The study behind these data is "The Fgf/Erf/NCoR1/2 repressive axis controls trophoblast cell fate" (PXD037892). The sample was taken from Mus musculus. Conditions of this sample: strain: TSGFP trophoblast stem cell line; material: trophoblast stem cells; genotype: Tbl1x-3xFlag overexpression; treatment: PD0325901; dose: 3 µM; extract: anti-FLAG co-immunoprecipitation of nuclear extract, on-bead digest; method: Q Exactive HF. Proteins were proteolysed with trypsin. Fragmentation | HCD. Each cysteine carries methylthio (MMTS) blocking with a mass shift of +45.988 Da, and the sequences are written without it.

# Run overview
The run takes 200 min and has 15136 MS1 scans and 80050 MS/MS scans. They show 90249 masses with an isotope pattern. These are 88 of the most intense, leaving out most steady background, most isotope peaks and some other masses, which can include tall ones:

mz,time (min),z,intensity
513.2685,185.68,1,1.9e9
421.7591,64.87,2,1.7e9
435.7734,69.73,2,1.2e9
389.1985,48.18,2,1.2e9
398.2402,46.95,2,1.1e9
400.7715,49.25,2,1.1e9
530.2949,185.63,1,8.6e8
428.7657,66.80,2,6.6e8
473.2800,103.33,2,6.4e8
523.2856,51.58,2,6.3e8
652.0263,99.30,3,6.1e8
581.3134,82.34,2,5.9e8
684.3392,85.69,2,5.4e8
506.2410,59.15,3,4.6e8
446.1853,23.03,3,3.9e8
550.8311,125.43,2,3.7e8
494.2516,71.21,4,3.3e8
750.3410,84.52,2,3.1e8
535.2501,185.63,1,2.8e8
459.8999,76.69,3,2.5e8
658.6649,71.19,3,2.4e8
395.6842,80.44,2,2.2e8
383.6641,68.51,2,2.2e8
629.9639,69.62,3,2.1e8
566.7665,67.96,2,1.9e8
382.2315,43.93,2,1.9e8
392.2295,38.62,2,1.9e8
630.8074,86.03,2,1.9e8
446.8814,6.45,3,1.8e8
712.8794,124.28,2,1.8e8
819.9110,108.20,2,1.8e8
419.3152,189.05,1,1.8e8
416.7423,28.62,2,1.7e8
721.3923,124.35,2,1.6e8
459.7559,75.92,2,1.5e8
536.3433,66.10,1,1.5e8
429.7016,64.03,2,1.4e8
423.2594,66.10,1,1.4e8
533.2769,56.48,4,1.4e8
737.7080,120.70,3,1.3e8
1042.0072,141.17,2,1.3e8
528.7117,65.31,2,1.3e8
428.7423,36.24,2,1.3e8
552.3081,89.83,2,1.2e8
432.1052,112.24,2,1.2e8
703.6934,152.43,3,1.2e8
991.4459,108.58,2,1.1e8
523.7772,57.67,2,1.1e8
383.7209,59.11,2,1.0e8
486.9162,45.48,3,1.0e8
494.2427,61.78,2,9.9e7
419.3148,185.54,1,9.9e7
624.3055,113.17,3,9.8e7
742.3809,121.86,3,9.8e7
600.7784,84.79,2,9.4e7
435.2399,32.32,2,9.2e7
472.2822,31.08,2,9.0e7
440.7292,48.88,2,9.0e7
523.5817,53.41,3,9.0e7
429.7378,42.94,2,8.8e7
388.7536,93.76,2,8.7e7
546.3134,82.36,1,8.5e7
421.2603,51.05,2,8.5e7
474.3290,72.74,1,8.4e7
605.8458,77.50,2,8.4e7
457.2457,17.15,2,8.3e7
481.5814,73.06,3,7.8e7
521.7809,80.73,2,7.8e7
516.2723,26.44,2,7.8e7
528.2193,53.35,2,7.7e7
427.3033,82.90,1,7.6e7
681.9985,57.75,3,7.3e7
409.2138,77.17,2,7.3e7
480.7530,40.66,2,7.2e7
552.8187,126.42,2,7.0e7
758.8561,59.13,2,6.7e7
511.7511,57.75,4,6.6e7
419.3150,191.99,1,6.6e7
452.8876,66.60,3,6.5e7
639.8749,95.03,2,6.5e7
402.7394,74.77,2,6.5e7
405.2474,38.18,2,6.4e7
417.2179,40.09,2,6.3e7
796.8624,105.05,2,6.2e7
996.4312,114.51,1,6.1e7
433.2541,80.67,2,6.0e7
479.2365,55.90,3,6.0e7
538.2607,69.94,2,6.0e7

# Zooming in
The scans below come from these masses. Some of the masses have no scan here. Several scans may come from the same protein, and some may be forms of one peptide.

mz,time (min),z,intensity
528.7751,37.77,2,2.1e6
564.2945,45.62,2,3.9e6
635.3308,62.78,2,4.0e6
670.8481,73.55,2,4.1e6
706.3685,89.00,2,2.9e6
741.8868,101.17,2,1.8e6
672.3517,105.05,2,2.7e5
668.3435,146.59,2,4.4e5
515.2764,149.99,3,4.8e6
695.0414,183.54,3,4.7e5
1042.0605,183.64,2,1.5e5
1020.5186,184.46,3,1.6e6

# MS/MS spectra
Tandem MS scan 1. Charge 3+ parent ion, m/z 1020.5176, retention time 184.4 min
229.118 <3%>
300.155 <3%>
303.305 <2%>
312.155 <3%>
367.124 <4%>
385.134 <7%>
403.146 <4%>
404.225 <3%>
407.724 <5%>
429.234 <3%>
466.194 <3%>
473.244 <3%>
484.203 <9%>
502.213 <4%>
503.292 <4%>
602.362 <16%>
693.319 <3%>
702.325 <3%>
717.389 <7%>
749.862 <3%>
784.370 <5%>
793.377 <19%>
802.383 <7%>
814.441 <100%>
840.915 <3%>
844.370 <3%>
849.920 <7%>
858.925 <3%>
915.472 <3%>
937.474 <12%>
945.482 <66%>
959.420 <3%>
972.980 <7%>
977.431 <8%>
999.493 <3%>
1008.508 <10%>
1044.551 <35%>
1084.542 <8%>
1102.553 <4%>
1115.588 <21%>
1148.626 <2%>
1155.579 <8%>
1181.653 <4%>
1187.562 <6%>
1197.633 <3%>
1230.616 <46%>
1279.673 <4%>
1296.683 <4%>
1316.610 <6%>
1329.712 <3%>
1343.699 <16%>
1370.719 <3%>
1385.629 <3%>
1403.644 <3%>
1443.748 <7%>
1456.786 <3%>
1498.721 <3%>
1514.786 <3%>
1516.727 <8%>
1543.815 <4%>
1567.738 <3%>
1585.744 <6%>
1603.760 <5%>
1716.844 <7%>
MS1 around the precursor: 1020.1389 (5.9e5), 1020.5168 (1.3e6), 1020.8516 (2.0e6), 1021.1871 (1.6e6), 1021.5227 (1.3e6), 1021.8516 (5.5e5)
Proposed peptides:
  EDGTVFDGRPIESLSLIDAVMPDVVQTR (99%)
From: F-box-like/WD repeat-containing protein TBL1X (Tbl1x, Q9QXE7)
Fragment ions:
229.118 <3%> internal-ID
300.155 <3%> internal-IDA
303.305 <2%> unassigned
312.155 <3%> internal-PDV
367.124 <4%> unassigned
385.134 <7%> b4-H2O
403.146 <4%> b4
404.225 <3%> y3
407.724 <5%> y7++
429.234 <3%> internal-SLID
466.194 <3%> unassigned
473.244 <3%> y8++
484.203 <9%> b5-H2O
502.213 <4%> b5
503.292 <4%> y4
602.362 <16%> y5
693.319 <3%> b13-H2O++
702.325 <3%> b13++
717.389 <7%> y6
749.862 <3%> b14-H2O++
784.370 <5%> unassigned
793.377 <19%> b15-H2O++
802.383 <7%> b15++
814.441 <100%> y7
840.915 <3%> unassigned
844.370 <3%> unassigned
849.920 <7%> b16-H2O++
858.925 <3%> b16++
915.472 <3%> b17++
937.474 <12%> unassigned
945.482 <66%> y8
959.420 <3%> b9-H2O
972.980 <7%> b18++
977.431 <8%> b9
999.493 <3%> b19-H2O++
1008.508 <10%> b19++
1044.551 <35%> y9
1084.542 <8%> unassigned
1102.553 <4%> unassigned
1115.588 <21%> y10
1148.626 <2%> y21++
1155.579 <8%> unassigned
1181.653 <4%> unassigned
1187.562 <6%> b11
1197.633 <3%> unassigned
1230.616 <46%> y11
1279.673 <4%> y23++
1296.683 <4%> unassigned
1316.610 <6%> b12
1329.712 <3%> unassigned
1343.699 <16%> y12
1370.719 <3%> y25-H2O++
1385.629 <3%> b13-H2O
1403.644 <3%> b13
1443.748 <7%> unassigned
1456.786 <3%> y13
1498.721 <3%> b14-H2O
1514.786 <3%> unassigned
1516.727 <8%> b14
1543.815 <4%> y14
1567.738 <3%> unassigned
1585.744 <6%> b15-H2O
1603.760 <5%> b15
1716.844 <7%> b16

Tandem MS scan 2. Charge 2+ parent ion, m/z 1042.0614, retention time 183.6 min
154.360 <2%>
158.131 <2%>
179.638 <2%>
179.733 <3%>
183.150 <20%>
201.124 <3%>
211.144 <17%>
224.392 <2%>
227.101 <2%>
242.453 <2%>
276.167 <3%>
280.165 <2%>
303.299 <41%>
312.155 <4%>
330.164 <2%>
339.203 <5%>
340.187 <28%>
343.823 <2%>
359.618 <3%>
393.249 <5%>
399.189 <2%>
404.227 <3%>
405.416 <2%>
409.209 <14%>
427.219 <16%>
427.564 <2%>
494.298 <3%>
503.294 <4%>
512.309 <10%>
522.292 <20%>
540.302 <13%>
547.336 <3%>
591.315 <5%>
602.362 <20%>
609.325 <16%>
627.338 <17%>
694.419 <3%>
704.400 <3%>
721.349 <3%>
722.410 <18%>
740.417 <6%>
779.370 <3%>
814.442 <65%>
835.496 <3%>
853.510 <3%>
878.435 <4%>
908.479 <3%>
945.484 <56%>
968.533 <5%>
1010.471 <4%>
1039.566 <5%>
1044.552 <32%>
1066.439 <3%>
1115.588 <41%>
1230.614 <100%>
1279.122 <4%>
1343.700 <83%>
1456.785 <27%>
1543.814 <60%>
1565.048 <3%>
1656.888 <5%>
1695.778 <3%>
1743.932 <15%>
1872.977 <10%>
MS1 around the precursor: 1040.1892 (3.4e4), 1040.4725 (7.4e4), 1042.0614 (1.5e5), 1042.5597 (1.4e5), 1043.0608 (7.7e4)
Against scan 1, the neutral mass is about 976.42 Da lighter. Shared peaks include that scan's y7, y8, y9, y10, y11, y12, y13 and y14. Shifted by that mass: that scan's b11 to 211.144 (b2 here), b12 to 340.187 (b3 here), b13 to 427.219 (b4 here), b14 to 540.302 (b5 here), b15 to 627.338 (b6 here).
Proposed peptides:
  PIESLSLIDAVMPDVVQTR (99%)
From: F-box-like/WD repeat-containing protein TBL1X (Tbl1x, Q9QXE7) (or a close relative)
Fragment ions:
154.360 <2%> unassigned
158.131 <2%> unassigned
179.638 <2%> unassigned
179.733 <3%> unassigned
183.150 <20%> a2
201.124 <3%> internal-SL
211.144 <17%> b2
224.392 <2%> unassigned
227.101 <2%> unassigned
242.453 <2%> unassigned
276.167 <3%> y2
280.165 <2%> unassigned
303.299 <41%> unassigned
312.155 <4%> internal-PDV
330.164 <2%> internal-IES
339.203 <5%> unassigned
340.187 <28%> b3
343.823 <2%> unassigned
359.618 <3%> unassigned
393.249 <5%> unassigned
399.189 <2%> unassigned
404.227 <3%> y3
405.416 <2%> unassigned
409.209 <14%> b4-H2O
427.219 <16%> b4
427.564 <2%> unassigned
494.298 <3%> unassigned
503.294 <4%> y4
512.309 <10%> a5
522.292 <20%> b5-H2O
540.302 <13%> b5
547.336 <3%> unassigned
591.315 <5%> unassigned
602.362 <20%> y5
609.325 <16%> b6-H2O
627.338 <17%> b6
694.419 <3%> unassigned
704.400 <3%> unassigned
721.349 <3%> unassigned
722.410 <18%> b7-H2O
740.417 <6%> b7
779.370 <3%> unassigned
814.442 <65%> y7
835.496 <3%> b8-H2O
853.510 <3%> b8
878.435 <4%> unassigned
908.479 <3%> unassigned
945.484 <56%> y8
968.533 <5%> b9
1010.471 <4%> unassigned
1039.566 <5%> b10
1044.552 <32%> y9
1066.439 <3%> unassigned
1115.588 <41%> y10
1230.614 <100%> y11
1279.122 <4%> unassigned
1343.700 <83%> y12
1456.785 <27%> y13
1543.814 <60%> y14
1565.048 <3%> unassigned
1656.888 <5%> y15
1695.778 <3%> unassigned
1743.932 <15%> y16
1872.977 <10%> y17

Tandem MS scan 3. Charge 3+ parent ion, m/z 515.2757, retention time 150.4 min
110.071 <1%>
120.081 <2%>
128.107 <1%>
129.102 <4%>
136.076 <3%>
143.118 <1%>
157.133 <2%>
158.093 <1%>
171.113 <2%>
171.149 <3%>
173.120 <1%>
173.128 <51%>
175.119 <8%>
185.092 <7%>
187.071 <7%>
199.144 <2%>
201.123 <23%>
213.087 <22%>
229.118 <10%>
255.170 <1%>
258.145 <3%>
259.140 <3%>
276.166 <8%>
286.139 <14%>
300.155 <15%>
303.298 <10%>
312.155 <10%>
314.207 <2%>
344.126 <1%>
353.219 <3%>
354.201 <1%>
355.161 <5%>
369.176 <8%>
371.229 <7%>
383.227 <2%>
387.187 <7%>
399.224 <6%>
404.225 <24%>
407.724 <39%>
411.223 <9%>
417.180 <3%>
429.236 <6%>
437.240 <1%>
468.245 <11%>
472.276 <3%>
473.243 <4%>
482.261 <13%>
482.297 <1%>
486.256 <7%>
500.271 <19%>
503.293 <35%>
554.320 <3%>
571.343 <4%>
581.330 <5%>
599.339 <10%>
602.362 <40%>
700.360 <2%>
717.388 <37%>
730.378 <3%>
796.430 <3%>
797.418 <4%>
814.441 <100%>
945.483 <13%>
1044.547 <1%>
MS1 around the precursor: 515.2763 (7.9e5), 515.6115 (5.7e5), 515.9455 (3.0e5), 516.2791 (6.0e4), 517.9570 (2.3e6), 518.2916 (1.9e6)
Compared with scan 2, the neutral mass is about 539.30 Da lighter. Recurring here: scan 2's y2, y3, y4, y5, y7, y8 and y9. Shifted by that mass: scan 2's b8 to 314.207 (b3 here), b9 to 429.236 (b4 here), b10 to 500.271 (b5 here).
Proposed peptides:
  SLIDAVMPDVVQTR (99%)
From: F-box-like/WD repeat-containing protein TBL1X (Tbl1x, Q9QXE7) (or a close relative)
Fragment ions:
110.071 <1%> unassigned
120.081 <2%> unassigned
128.107 <1%> unassigned
129.102 <4%> unassigned
136.076 <3%> unassigned
143.118 <1%> internal-AV-CO
157.133 <2%> unassigned
158.093 <1%> y1-NH3
171.113 <2%> internal-AV
171.149 <3%> internal-VV-CO
173.120 <1%> unassigned
173.128 <51%> a2
175.119 <8%> y1
185.092 <7%> internal-PD-CO
187.071 <7%> internal-DA
199.144 <2%> internal-VV
201.123 <23%> b2
213.087 <22%> internal-PD
229.118 <10%> internal-ID
255.170 <1%> unassigned
258.145 <3%> unassigned
259.140 <3%> y2-NH3
276.166 <8%> y2
286.139 <14%> internal-DAV
300.155 <15%> internal-IDA
303.298 <10%> unassigned
312.155 <10%> internal-PDV
314.207 <2%> b3
344.126 <1%> internal-MPD
353.219 <3%> unassigned
354.201 <1%> unassigned
355.161 <5%> unassigned
369.176 <8%> unassigned
371.229 <7%> unassigned
383.227 <2%> unassigned
387.187 <7%> unassigned
399.224 <6%> internal-IDAV
404.225 <24%> y3
407.724 <39%> y7++
411.223 <9%> b4-H2O
417.180 <3%> internal-DAVM
429.236 <6%> b4
437.240 <1%> unassigned
468.245 <11%> unassigned
472.276 <3%> a5
473.243 <4%> y8++
482.261 <13%> b5-H2O
482.297 <1%> unassigned
486.256 <7%> unassigned
500.271 <19%> b5
503.293 <35%> y4
554.320 <3%> unassigned
571.343 <4%> a6
581.330 <5%> b6-H2O
599.339 <10%> b6
602.362 <40%> y5
700.360 <2%> y6-NH3
717.388 <37%> y6
730.378 <3%> b7
796.430 <3%> y7-H2O
797.418 <4%> y7-NH3
814.441 <100%> y7
945.483 <13%> y8
1044.547 <1%> y9

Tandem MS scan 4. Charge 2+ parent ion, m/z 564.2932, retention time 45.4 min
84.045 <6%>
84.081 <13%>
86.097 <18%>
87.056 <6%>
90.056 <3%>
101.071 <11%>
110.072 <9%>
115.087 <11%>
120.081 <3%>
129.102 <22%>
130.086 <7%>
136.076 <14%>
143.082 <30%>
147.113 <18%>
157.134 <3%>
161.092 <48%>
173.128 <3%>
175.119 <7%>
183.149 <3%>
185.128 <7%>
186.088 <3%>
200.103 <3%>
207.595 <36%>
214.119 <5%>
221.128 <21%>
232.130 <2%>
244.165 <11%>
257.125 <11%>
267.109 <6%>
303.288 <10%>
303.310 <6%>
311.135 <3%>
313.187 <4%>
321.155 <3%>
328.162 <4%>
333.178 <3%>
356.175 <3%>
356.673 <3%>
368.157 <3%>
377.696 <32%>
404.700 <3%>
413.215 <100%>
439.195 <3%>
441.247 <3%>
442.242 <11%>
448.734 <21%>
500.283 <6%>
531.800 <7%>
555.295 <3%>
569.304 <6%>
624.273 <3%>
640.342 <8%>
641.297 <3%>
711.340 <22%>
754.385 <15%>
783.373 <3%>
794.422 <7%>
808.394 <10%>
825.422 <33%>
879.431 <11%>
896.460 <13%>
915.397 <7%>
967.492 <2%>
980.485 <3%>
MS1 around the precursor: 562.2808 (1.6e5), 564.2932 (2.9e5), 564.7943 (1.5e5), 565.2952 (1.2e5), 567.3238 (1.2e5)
Proposed peptides:
  LAQQQANAAAAA (99%)
From: F-box-like/WD repeat-containing protein TBL1X (Tbl1x, Q9QXE7)
Fragment ions:
84.045 <6%> imm Q-NH3
84.081 <13%> unassigned
86.097 <18%> imm L/I
87.056 <6%> imm N
90.056 <3%> y1
101.071 <11%> imm Q
110.072 <9%> unassigned
115.087 <11%> unassigned
120.081 <3%> unassigned
129.102 <22%> unassigned
130.086 <7%> unassigned
136.076 <14%> unassigned
143.082 <30%> y2-H2O
147.113 <18%> unassigned
157.134 <3%> a2
161.092 <48%> y2
173.128 <3%> unassigned
175.119 <7%> unassigned
183.149 <3%> unassigned
185.128 <7%> b2
186.088 <3%> unassigned
200.103 <3%> unassigned
207.595 <36%> unassigned
214.119 <5%> y3-H2O
221.128 <21%> unassigned
232.130 <2%> y3
244.165 <11%> unassigned
257.125 <11%> internal-ANA
267.109 <6%> unassigned
303.288 <10%> unassigned
303.310 <6%> unassigned
311.135 <3%> unassigned
313.187 <4%> b3
321.155 <3%> unassigned
328.162 <4%> internal-AQQ
333.178 <3%> unassigned
356.175 <3%> unassigned
356.673 <3%> unassigned
368.157 <3%> unassigned
377.696 <32%> unassigned
404.700 <3%> unassigned
413.215 <100%> unassigned
439.195 <3%> unassigned
441.247 <3%> b4
442.242 <11%> unassigned
448.734 <21%> unassigned
500.283 <6%> unassigned
531.800 <7%> unassigned
555.295 <3%> unassigned
569.304 <6%> b5
624.273 <3%> unassigned
640.342 <8%> b6
641.297 <3%> unassigned
711.340 <22%> unassigned
754.385 <15%> b7
783.373 <3%> unassigned
794.422 <7%> unassigned
808.394 <10%> b8-NH3
825.422 <33%> b8
879.431 <11%> b9-NH3
896.460 <13%> b9
915.397 <7%> unassigned
967.492 <2%> b10
980.485 <3%> unassigned

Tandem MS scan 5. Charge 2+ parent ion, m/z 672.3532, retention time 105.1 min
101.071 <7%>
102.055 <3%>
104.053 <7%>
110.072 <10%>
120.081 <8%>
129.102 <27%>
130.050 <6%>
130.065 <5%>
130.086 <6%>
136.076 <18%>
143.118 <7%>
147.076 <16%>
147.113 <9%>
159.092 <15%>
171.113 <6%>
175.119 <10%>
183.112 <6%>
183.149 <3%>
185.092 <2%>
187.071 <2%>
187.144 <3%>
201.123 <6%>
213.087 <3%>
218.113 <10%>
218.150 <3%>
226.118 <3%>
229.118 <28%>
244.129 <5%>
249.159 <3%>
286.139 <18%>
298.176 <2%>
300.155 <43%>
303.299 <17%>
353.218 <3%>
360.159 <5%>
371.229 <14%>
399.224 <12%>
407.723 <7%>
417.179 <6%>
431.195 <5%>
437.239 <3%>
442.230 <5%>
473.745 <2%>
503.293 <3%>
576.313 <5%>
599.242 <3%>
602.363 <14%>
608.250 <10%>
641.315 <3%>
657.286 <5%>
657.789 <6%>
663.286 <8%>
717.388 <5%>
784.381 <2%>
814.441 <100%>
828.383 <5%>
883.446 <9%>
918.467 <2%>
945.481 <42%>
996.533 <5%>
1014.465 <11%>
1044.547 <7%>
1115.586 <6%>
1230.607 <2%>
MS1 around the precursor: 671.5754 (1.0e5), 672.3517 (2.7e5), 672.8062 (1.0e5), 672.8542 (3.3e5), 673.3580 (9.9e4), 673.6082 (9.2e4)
Against scan 3, this peptide measures about 200.11 Da lighter. The peaks in common include that scan's y1, y4, y5, y6, y7, y7++, y8 and y9. Moved by the same mass: scan 3's b4 to 229.118 (b2 here), b5 to 300.155 (b3 here), b6 to 399.224 (b4 here).
Proposed peptides:
  IDAVMPDVVQTR (99%)
From: F-box-like/WD repeat-containing protein TBL1X (Tbl1x, Q9QXE7) (or a close relative)
Fragment ions:
101.071 <7%> imm Q
102.055 <3%> unassigned
104.053 <7%> imm M
110.072 <10%> unassigned
120.081 <8%> unassigned
129.102 <27%> unassigned
130.050 <6%> unassigned
130.065 <5%> unassigned
130.086 <6%> unassigned
136.076 <18%> unassigned
143.118 <7%> internal-AV-CO
147.076 <16%> unassigned
147.113 <9%> unassigned
159.092 <15%> unassigned
171.113 <6%> internal-AV
175.119 <10%> y1
183.112 <6%> unassigned
183.149 <3%> unassigned
185.092 <2%> internal-PD-CO
187.071 <2%> internal-DA
187.144 <3%> unassigned
201.123 <6%> a2
213.087 <3%> internal-PD
218.113 <10%> unassigned
218.150 <3%> unassigned
226.118 <3%> unassigned
229.118 <28%> b2
244.129 <5%> unassigned
249.159 <3%> unassigned
286.139 <18%> internal-DAV
298.176 <2%> unassigned
300.155 <43%> b3
303.299 <17%> unassigned
353.218 <3%> unassigned
360.159 <5%> unassigned
371.229 <14%> a4
399.224 <12%> b4
407.723 <7%> y7++
417.179 <6%> internal-DAVM
431.195 <5%> unassigned
437.239 <3%> unassigned
442.230 <5%> internal-DVVQ
473.745 <2%> unassigned
503.293 <3%> y4
576.313 <5%> unassigned
599.242 <3%> unassigned
602.363 <14%> y5
608.250 <10%> unassigned
641.315 <3%> unassigned
657.286 <5%> unassigned
657.789 <6%> unassigned
663.286 <8%> unassigned
717.388 <5%> y6
784.381 <2%> unassigned
814.441 <100%> y7
828.383 <5%> unassigned
883.446 <9%> unassigned
918.467 <2%> unassigned
945.481 <42%> y8
996.533 <5%> unassigned
1014.465 <11%> unassigned
1044.547 <7%> y9
1115.586 <6%> y10
1230.607 <2%> y11

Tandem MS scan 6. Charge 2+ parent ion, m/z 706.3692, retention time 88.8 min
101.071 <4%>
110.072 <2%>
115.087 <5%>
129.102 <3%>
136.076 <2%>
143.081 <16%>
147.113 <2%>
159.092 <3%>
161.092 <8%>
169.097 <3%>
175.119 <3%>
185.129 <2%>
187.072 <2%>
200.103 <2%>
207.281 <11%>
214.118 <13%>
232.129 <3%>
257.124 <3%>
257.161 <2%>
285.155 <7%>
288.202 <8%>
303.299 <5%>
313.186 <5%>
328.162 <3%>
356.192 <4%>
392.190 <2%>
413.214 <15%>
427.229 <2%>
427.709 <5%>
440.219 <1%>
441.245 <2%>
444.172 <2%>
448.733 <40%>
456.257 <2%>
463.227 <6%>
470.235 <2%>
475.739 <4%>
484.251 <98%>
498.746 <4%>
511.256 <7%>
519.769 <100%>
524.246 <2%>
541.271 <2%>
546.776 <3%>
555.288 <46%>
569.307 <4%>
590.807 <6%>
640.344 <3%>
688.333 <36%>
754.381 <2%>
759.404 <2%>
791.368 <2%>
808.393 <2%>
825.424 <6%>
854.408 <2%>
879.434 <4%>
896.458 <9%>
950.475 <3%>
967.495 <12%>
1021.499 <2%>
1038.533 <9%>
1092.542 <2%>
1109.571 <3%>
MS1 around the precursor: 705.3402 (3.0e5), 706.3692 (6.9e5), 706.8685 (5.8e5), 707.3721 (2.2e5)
Against scan 4, the neutral mass is about 284.15 Da heavier. Shared peaks include scan 4's b5, b6, b7, b8, b9, b10, y2 and y3.
Proposed peptides:
  LAQQQANAAAAAAAAA (90%)
From: F-box-like/WD repeat-containing protein TBL1X (Tbl1x, Q9QXE7)
Fragment ions:
101.071 <4%> imm Q
110.072 <2%> unassigned
115.087 <5%> unassigned
129.102 <3%> unassigned
136.076 <2%> unassigned
143.081 <16%> y2-H2O
147.113 <2%> unassigned
159.092 <3%> unassigned
161.092 <8%> y2
169.097 <3%> unassigned
175.119 <3%> unassigned
185.129 <2%> b2
187.072 <2%> unassigned
200.103 <2%> unassigned
207.281 <11%> unassigned
214.118 <13%> y3-H2O
232.129 <3%> y3
257.124 <3%> unassigned
257.161 <2%> unassigned
285.155 <7%> y4-H2O
288.202 <8%> unassigned
303.299 <5%> unassigned
313.186 <5%> b3
328.162 <3%> unassigned
356.192 <4%> unassigned
392.190 <2%> unassigned
413.214 <15%> unassigned
427.229 <2%> unassigned
427.709 <5%> unassigned
440.219 <1%> unassigned
441.245 <2%> b4
444.172 <2%> unassigned
448.733 <40%> unassigned
456.257 <2%> unassigned
463.227 <6%> unassigned
470.235 <2%> unassigned
475.739 <4%> unassigned
484.251 <98%> unassigned
498.746 <4%> unassigned
511.256 <7%> unassigned
519.769 <100%> unassigned
524.246 <2%> unassigned
541.271 <2%> unassigned
546.776 <3%> unassigned
555.288 <46%> unassigned
569.307 <4%> b5
590.807 <6%> unassigned
640.344 <3%> b6
688.333 <36%> unassigned
754.381 <2%> b7
759.404 <2%> unassigned
791.368 <2%> unassigned
808.393 <2%> b8-NH3
825.424 <6%> b8
854.408 <2%> unassigned
879.434 <4%> b9-NH3
896.458 <9%> b9
950.475 <3%> b10-NH3
967.495 <12%> b10
1021.499 <2%> b11-NH3
1038.533 <9%> b11
1092.542 <2%> b12-NH3
1109.571 <3%> b12

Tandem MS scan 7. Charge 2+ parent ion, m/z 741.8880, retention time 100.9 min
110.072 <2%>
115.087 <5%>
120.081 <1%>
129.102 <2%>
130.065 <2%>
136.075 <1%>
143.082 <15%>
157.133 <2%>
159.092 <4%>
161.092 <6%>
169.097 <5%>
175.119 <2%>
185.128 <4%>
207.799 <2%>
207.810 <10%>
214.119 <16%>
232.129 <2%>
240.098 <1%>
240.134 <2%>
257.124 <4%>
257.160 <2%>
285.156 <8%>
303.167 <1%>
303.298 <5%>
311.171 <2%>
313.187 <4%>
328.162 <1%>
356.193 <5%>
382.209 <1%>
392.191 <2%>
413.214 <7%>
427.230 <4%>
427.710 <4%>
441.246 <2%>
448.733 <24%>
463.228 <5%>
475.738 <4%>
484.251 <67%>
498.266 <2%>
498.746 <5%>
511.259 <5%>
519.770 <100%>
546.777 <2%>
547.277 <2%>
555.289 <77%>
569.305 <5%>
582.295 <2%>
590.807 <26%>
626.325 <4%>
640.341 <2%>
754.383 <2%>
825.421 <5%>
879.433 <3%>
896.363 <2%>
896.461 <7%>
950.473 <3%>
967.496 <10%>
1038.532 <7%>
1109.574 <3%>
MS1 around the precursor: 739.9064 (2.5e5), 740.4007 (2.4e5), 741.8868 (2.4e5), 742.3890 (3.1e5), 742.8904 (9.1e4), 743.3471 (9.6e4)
Against scan 6, the neutral mass is about 71.04 Da heavier. Shared peaks include that scan's b7, b8, b9, b10, b11, b12, y2 and y3.
Proposed peptides:
  LAQQQANAAAAAAAAAA (90%)
From: F-box-like/WD repeat-containing protein TBL1X (Tbl1x, Q9QXE7)
Fragment ions:
110.072 <2%> unassigned
115.087 <5%> unassigned
120.081 <1%> unassigned
129.102 <2%> unassigned
130.065 <2%> unassigned
136.075 <1%> unassigned
143.082 <15%> y2-H2O
157.133 <2%> a2
159.092 <4%> unassigned
161.092 <6%> y2
169.097 <5%> unassigned
175.119 <2%> unassigned
185.128 <4%> b2
207.799 <2%> unassigned
207.810 <10%> unassigned
214.119 <16%> y3-H2O
232.129 <2%> y3
240.098 <1%> unassigned
240.134 <2%> unassigned
257.124 <4%> unassigned
257.160 <2%> unassigned
285.156 <8%> y4-H2O
303.167 <1%> y4
303.298 <5%> unassigned
311.171 <2%> unassigned
313.187 <4%> b3
328.162 <1%> unassigned
356.193 <5%> unassigned
382.209 <1%> unassigned
392.191 <2%> unassigned
413.214 <7%> unassigned
427.230 <4%> unassigned
427.710 <4%> unassigned
441.246 <2%> b4
448.733 <24%> unassigned
463.228 <5%> unassigned
475.738 <4%> unassigned
484.251 <67%> unassigned
498.266 <2%> unassigned
498.746 <5%> unassigned
511.259 <5%> unassigned
519.770 <100%> unassigned
546.777 <2%> unassigned
547.277 <2%> unassigned
555.289 <77%> unassigned
569.305 <5%> b5
582.295 <2%> unassigned
590.807 <26%> unassigned
626.325 <4%> unassigned
640.341 <2%> b6
754.383 <2%> b7
825.421 <5%> b8
879.433 <3%> b9-NH3
896.363 <2%> unassigned
896.461 <7%> b9
950.473 <3%> b10-NH3
967.496 <10%> b10
1038.532 <7%> b11
1109.574 <3%> b12

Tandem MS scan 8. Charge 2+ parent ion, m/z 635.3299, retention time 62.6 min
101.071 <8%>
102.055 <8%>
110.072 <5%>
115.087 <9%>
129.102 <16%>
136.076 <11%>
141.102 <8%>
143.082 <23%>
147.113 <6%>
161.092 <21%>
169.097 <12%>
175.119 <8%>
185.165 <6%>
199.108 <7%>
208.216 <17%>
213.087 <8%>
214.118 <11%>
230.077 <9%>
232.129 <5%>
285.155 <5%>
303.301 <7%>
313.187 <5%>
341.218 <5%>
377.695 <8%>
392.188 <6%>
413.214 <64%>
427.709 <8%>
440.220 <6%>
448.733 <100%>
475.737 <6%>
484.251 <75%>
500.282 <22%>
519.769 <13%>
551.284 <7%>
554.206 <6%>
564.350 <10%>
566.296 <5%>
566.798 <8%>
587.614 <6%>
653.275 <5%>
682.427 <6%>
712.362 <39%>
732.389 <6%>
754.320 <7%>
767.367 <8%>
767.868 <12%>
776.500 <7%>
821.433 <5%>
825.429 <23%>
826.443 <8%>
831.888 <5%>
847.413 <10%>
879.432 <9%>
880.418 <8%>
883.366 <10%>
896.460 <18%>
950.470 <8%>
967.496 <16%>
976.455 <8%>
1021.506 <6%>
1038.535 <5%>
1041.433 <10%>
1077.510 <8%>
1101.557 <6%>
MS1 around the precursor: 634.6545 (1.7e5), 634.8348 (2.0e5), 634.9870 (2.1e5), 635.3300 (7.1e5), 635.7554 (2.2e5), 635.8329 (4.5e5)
Against scan 4, the neutral mass is about 142.07 Da heavier. Recurring here: scan 4's b3, b8, b9, b10, y2 and y3.
Proposed peptides:
  LAQQQANAAAAAAA (90%)
From: F-box-like/WD repeat-containing protein TBL1X (Tbl1x, Q9QXE7)
Fragment ions:
101.071 <8%> imm Q
102.055 <8%> unassigned
110.072 <5%> unassigned
115.087 <9%> unassigned
129.102 <16%> unassigned
136.076 <11%> unassigned
141.102 <8%> unassigned
143.082 <23%> y2-H2O
147.113 <6%> unassigned
161.092 <21%> y2
169.097 <12%> unassigned
175.119 <8%> unassigned
185.165 <6%> unassigned
199.108 <7%> unassigned
208.216 <17%> unassigned
213.087 <8%> unassigned
214.118 <11%> y3-H2O
230.077 <9%> unassigned
232.129 <5%> y3
285.155 <5%> y4-H2O
303.301 <7%> unassigned
313.187 <5%> b3
341.218 <5%> unassigned
377.695 <8%> unassigned
392.188 <6%> unassigned
413.214 <64%> unassigned
427.709 <8%> unassigned
440.220 <6%> unassigned
448.733 <100%> unassigned
475.737 <6%> unassigned
484.251 <75%> unassigned
500.282 <22%> unassigned
519.769 <13%> unassigned
551.284 <7%> unassigned
554.206 <6%> unassigned
564.350 <10%> unassigned
566.296 <5%> unassigned
566.798 <8%> unassigned
587.614 <6%> unassigned
653.275 <5%> unassigned
682.427 <6%> unassigned
712.362 <39%> unassigned
732.389 <6%> unassigned
754.320 <7%> unassigned
767.367 <8%> unassigned
767.868 <12%> unassigned
776.500 <7%> unassigned
821.433 <5%> unassigned
825.429 <23%> b8
826.443 <8%> unassigned
831.888 <5%> unassigned
847.413 <10%> unassigned
879.432 <9%> b9-NH3
880.418 <8%> unassigned
883.366 <10%> unassigned
896.460 <18%> b9
950.470 <8%> b10-NH3
967.496 <16%> b10
976.455 <8%> unassigned
1021.506 <6%> b11-NH3
1038.535 <5%> b11
1041.433 <10%> unassigned
1077.510 <8%> unassigned
1101.557 <6%> unassigned

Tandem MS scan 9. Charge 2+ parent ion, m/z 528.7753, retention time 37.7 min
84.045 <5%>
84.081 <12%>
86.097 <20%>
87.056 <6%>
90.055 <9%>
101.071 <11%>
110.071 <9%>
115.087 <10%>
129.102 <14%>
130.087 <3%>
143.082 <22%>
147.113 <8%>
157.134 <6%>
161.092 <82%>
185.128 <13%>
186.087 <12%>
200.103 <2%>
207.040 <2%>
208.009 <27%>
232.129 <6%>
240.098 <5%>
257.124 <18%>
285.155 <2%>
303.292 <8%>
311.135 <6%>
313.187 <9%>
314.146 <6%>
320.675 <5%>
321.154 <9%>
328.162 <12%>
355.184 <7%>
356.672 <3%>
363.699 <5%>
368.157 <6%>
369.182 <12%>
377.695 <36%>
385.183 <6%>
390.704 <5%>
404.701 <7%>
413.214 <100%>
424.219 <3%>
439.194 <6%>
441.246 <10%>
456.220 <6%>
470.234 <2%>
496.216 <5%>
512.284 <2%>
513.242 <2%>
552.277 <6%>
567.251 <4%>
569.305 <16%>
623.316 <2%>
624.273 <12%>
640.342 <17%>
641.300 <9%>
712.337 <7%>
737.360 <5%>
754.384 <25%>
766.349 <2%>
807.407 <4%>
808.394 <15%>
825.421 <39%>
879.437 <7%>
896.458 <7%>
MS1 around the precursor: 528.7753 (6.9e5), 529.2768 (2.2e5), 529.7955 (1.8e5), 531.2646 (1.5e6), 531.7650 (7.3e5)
Relative to scan 4, the neutral mass is about 71.04 Da lighter. The peaks in common include that scan's b5, b6, b7, b8, b9, y1, y2 and y3.
Proposed peptides:
  LAQQQANAAAA (99%)
From: F-box-like/WD repeat-containing protein TBL1X (Tbl1x, Q9QXE7)
Fragment ions:
84.045 <5%> imm Q-NH3
84.081 <12%> unassigned
86.097 <20%> imm L/I
87.056 <6%> imm N
90.055 <9%> y1
101.071 <11%> imm Q
110.071 <9%> unassigned
115.087 <10%> unassigned
129.102 <14%> unassigned
130.087 <3%> unassigned
143.082 <22%> y2-H2O
147.113 <8%> unassigned
157.134 <6%> a2
161.092 <82%> y2
185.128 <13%> b2
186.087 <12%> unassigned
200.103 <2%> unassigned
207.040 <2%> unassigned
208.009 <27%> unassigned
232.129 <6%> y3
240.098 <5%> unassigned
257.124 <18%> internal-ANA
285.155 <2%> y4-H2O
303.292 <8%> unassigned
311.135 <6%> unassigned
313.187 <9%> b3
314.146 <6%> internal-QAN
320.675 <5%> unassigned
321.154 <9%> unassigned
328.162 <12%> internal-AQQ
355.184 <7%> unassigned
356.672 <3%> unassigned
363.699 <5%> unassigned
368.157 <6%> unassigned
369.182 <12%> unassigned
377.695 <36%> unassigned
385.183 <6%> internal-QQQ
390.704 <5%> unassigned
404.701 <7%> unassigned
413.214 <100%> unassigned
424.219 <3%> b4-NH3
439.194 <6%> unassigned
441.246 <10%> b4
456.220 <6%> internal-AQQQ
470.234 <2%> unassigned
496.216 <5%> unassigned
512.284 <2%> unassigned
513.242 <2%> unassigned
552.277 <6%> b5-NH3
567.251 <4%> unassigned
569.305 <16%> b5
623.316 <2%> b6-NH3
624.273 <12%> unassigned
640.342 <17%> b6
641.300 <9%> unassigned
712.337 <7%> unassigned
737.360 <5%> b7-NH3
754.384 <25%> b7
766.349 <2%> unassigned
807.407 <4%> b8-H2O
808.394 <15%> b8-NH3
825.421 <39%> b8
879.437 <7%> b9-NH3
896.458 <7%> b9

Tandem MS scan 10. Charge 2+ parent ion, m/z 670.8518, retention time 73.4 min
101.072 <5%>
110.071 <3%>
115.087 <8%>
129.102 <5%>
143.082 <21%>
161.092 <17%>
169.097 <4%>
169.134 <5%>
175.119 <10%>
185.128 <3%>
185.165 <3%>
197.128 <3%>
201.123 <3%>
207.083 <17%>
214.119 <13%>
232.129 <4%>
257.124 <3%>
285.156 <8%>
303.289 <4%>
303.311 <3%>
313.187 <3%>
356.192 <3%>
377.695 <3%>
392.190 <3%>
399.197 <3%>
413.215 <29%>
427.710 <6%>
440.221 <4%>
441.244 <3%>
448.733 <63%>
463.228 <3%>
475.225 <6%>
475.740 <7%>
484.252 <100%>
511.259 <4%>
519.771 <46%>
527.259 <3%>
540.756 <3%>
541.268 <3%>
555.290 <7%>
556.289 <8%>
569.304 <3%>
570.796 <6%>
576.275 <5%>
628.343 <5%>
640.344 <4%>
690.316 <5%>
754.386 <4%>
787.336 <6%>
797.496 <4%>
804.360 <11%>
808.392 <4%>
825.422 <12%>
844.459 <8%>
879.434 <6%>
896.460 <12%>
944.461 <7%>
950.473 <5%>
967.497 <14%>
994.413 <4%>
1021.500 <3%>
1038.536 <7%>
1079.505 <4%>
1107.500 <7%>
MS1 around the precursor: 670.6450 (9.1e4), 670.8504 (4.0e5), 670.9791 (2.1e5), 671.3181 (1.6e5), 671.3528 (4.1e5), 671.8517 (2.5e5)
Compared with scan 6, the neutral mass is about 71.03 Da lighter. Shared peaks include scan 6's b6, b7, b8, b9, b10, b11, y2 and y3.
Proposed peptides:
  LAQQQANAAAAAAAA (99%)
From: F-box-like/WD repeat-containing protein TBL1X (Tbl1x, Q9QXE7)
Fragment ions:
101.072 <5%> imm Q
110.071 <3%> unassigned
115.087 <8%> unassigned
129.102 <5%> unassigned
143.082 <21%> y2-H2O
161.092 <17%> y2
169.097 <4%> unassigned
169.134 <5%> unassigned
175.119 <10%> unassigned
185.128 <3%> b2
185.165 <3%> unassigned
197.128 <3%> unassigned
201.123 <3%> unassigned
207.083 <17%> unassigned
214.119 <13%> y3-H2O
232.129 <4%> y3
257.124 <3%> unassigned
285.156 <8%> y4-H2O
303.289 <4%> unassigned
303.311 <3%> unassigned
313.187 <3%> b3
356.192 <3%> unassigned
377.695 <3%> unassigned
392.190 <3%> unassigned
399.197 <3%> unassigned
413.215 <29%> unassigned
427.710 <6%> unassigned
440.221 <4%> unassigned
441.244 <3%> b4
448.733 <63%> unassigned
463.228 <3%> unassigned
475.225 <6%> unassigned
475.740 <7%> unassigned
484.252 <100%> unassigned
511.259 <4%> unassigned
519.771 <46%> unassigned
527.259 <3%> unassigned
540.756 <3%> unassigned
541.268 <3%> unassigned
555.290 <7%> unassigned
556.289 <8%> unassigned
569.304 <3%> b5
570.796 <6%> unassigned
576.275 <5%> unassigned
628.343 <5%> unassigned
640.344 <4%> b6
690.316 <5%> unassigned
754.386 <4%> b7
787.336 <6%> unassigned
797.496 <4%> unassigned
804.360 <11%> unassigned
808.392 <4%> b8-NH3
825.422 <12%> b8
844.459 <8%> unassigned
879.434 <6%> b9-NH3
896.460 <12%> b9
944.461 <7%> unassigned
950.473 <5%> b10-NH3
967.497 <14%> b10
994.413 <4%> unassigned
1021.500 <3%> b11-NH3
1038.536 <7%> b11
1079.505 <4%> unassigned
1107.500 <7%> unassigned

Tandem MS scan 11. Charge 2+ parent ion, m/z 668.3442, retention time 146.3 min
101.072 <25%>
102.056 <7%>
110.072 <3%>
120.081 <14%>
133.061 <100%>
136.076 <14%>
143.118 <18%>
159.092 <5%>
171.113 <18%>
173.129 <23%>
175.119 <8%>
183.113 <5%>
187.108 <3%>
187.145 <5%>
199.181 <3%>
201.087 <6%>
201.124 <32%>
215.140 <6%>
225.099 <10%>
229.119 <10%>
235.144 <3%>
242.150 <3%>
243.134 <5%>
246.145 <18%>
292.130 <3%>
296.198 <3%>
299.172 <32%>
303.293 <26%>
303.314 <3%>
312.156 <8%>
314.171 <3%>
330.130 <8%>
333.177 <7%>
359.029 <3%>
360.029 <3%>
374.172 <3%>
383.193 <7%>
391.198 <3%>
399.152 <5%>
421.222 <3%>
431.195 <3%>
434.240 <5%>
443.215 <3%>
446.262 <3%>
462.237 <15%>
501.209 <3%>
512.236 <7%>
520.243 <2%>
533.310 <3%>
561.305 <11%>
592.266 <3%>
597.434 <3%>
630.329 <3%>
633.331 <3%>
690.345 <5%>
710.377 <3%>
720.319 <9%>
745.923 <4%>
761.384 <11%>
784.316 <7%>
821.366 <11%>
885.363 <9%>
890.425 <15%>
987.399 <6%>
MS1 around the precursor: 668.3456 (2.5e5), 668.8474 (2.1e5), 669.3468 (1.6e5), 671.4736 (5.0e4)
Proposed peptides:
  GLQYVEAEISIN (99%)
From: F-box-like/WD repeat-containing protein TBL1X (Tbl1x, Q9QXE7)
Fragment ions:
101.072 <25%> imm Q
102.056 <7%> imm E
110.072 <3%> unassigned
120.081 <14%> unassigned
133.061 <100%> y1
136.076 <14%> imm Y
143.118 <18%> a2
159.092 <5%> unassigned
171.113 <18%> b2
173.129 <23%> internal-IS-CO
175.119 <8%> unassigned
183.113 <5%> internal-IS-H2O
187.108 <3%> unassigned
187.145 <5%> unassigned
199.181 <3%> unassigned
201.087 <6%> internal-EA
201.124 <32%> internal-IS
215.140 <6%> internal-EI-CO
225.099 <10%> unassigned
229.119 <10%> y2-NH3
235.144 <3%> unassigned
242.150 <3%> internal-LQ
243.134 <5%> internal-EI
246.145 <18%> y2
292.130 <3%> internal-QY
296.198 <3%> unassigned
299.172 <32%> b3
303.293 <26%> unassigned
303.314 <3%> unassigned
312.156 <8%> unassigned
314.171 <3%> internal-AEI
330.130 <8%> internal-EAE
333.177 <7%> y3
359.029 <3%> unassigned
360.029 <3%> unassigned
374.172 <3%> unassigned
383.193 <7%> unassigned
391.198 <3%> internal-QYV
399.152 <5%> unassigned
421.222 <3%> unassigned
431.195 <3%> unassigned
434.240 <5%> a4
443.215 <3%> internal-EAEI
446.262 <3%> y4
462.237 <15%> b4
501.209 <3%> unassigned
512.236 <7%> unassigned
520.243 <2%> internal-QYVE
533.310 <3%> a5
561.305 <11%> b5
592.266 <3%> unassigned
597.434 <3%> unassigned
630.329 <3%> unassigned
633.331 <3%> unassigned
690.345 <5%> b6
710.377 <3%> unassigned
720.319 <9%> unassigned
745.923 <4%> unassigned
761.384 <11%> b7
784.316 <7%> unassigned
821.366 <11%> unassigned
885.363 <9%> unassigned
890.425 <15%> b8
987.399 <6%> unassigned

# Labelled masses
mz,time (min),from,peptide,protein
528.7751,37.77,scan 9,LAQQQANAAAA,Tbl1x
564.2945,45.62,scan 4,LAQQQANAAAAA,Tbl1x
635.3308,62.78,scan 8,LAQQQANAAAAAAA,Tbl1x
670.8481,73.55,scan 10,LAQQQANAAAAAAAA,Tbl1x
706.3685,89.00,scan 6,LAQQQANAAAAAAAAA,Tbl1x
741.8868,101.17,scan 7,LAQQQANAAAAAAAAAA,Tbl1x
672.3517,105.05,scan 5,IDAVMPDVVQTR,Tbl1x (or a close relative)
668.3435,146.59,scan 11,GLQYVEAEISIN,Tbl1x
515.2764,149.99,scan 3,SLIDAVMPDVVQTR,Tbl1x (or a close relative)
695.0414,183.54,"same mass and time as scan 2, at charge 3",PIESLSLIDAVMPDVVQTR,Tbl1x (or a close relative)
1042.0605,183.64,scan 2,PIESLSLIDAVMPDVVQTR,Tbl1x (or a close relative)
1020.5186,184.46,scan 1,EDGTVFDGRPIESLSLIDAVMPDVVQTR,Tbl1x

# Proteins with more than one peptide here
- Scans 1, 2, 3, 4, 5, 6, 7, 8, 9, 10 and 11: 11 peptides of F-box-like/WD repeat-containing protein TBL1X (Tbl1x, Q9QXE7). These scans cover residues 56-95 and 103-119 of its 527 residues. 3 of the peptides could also come from a close relative.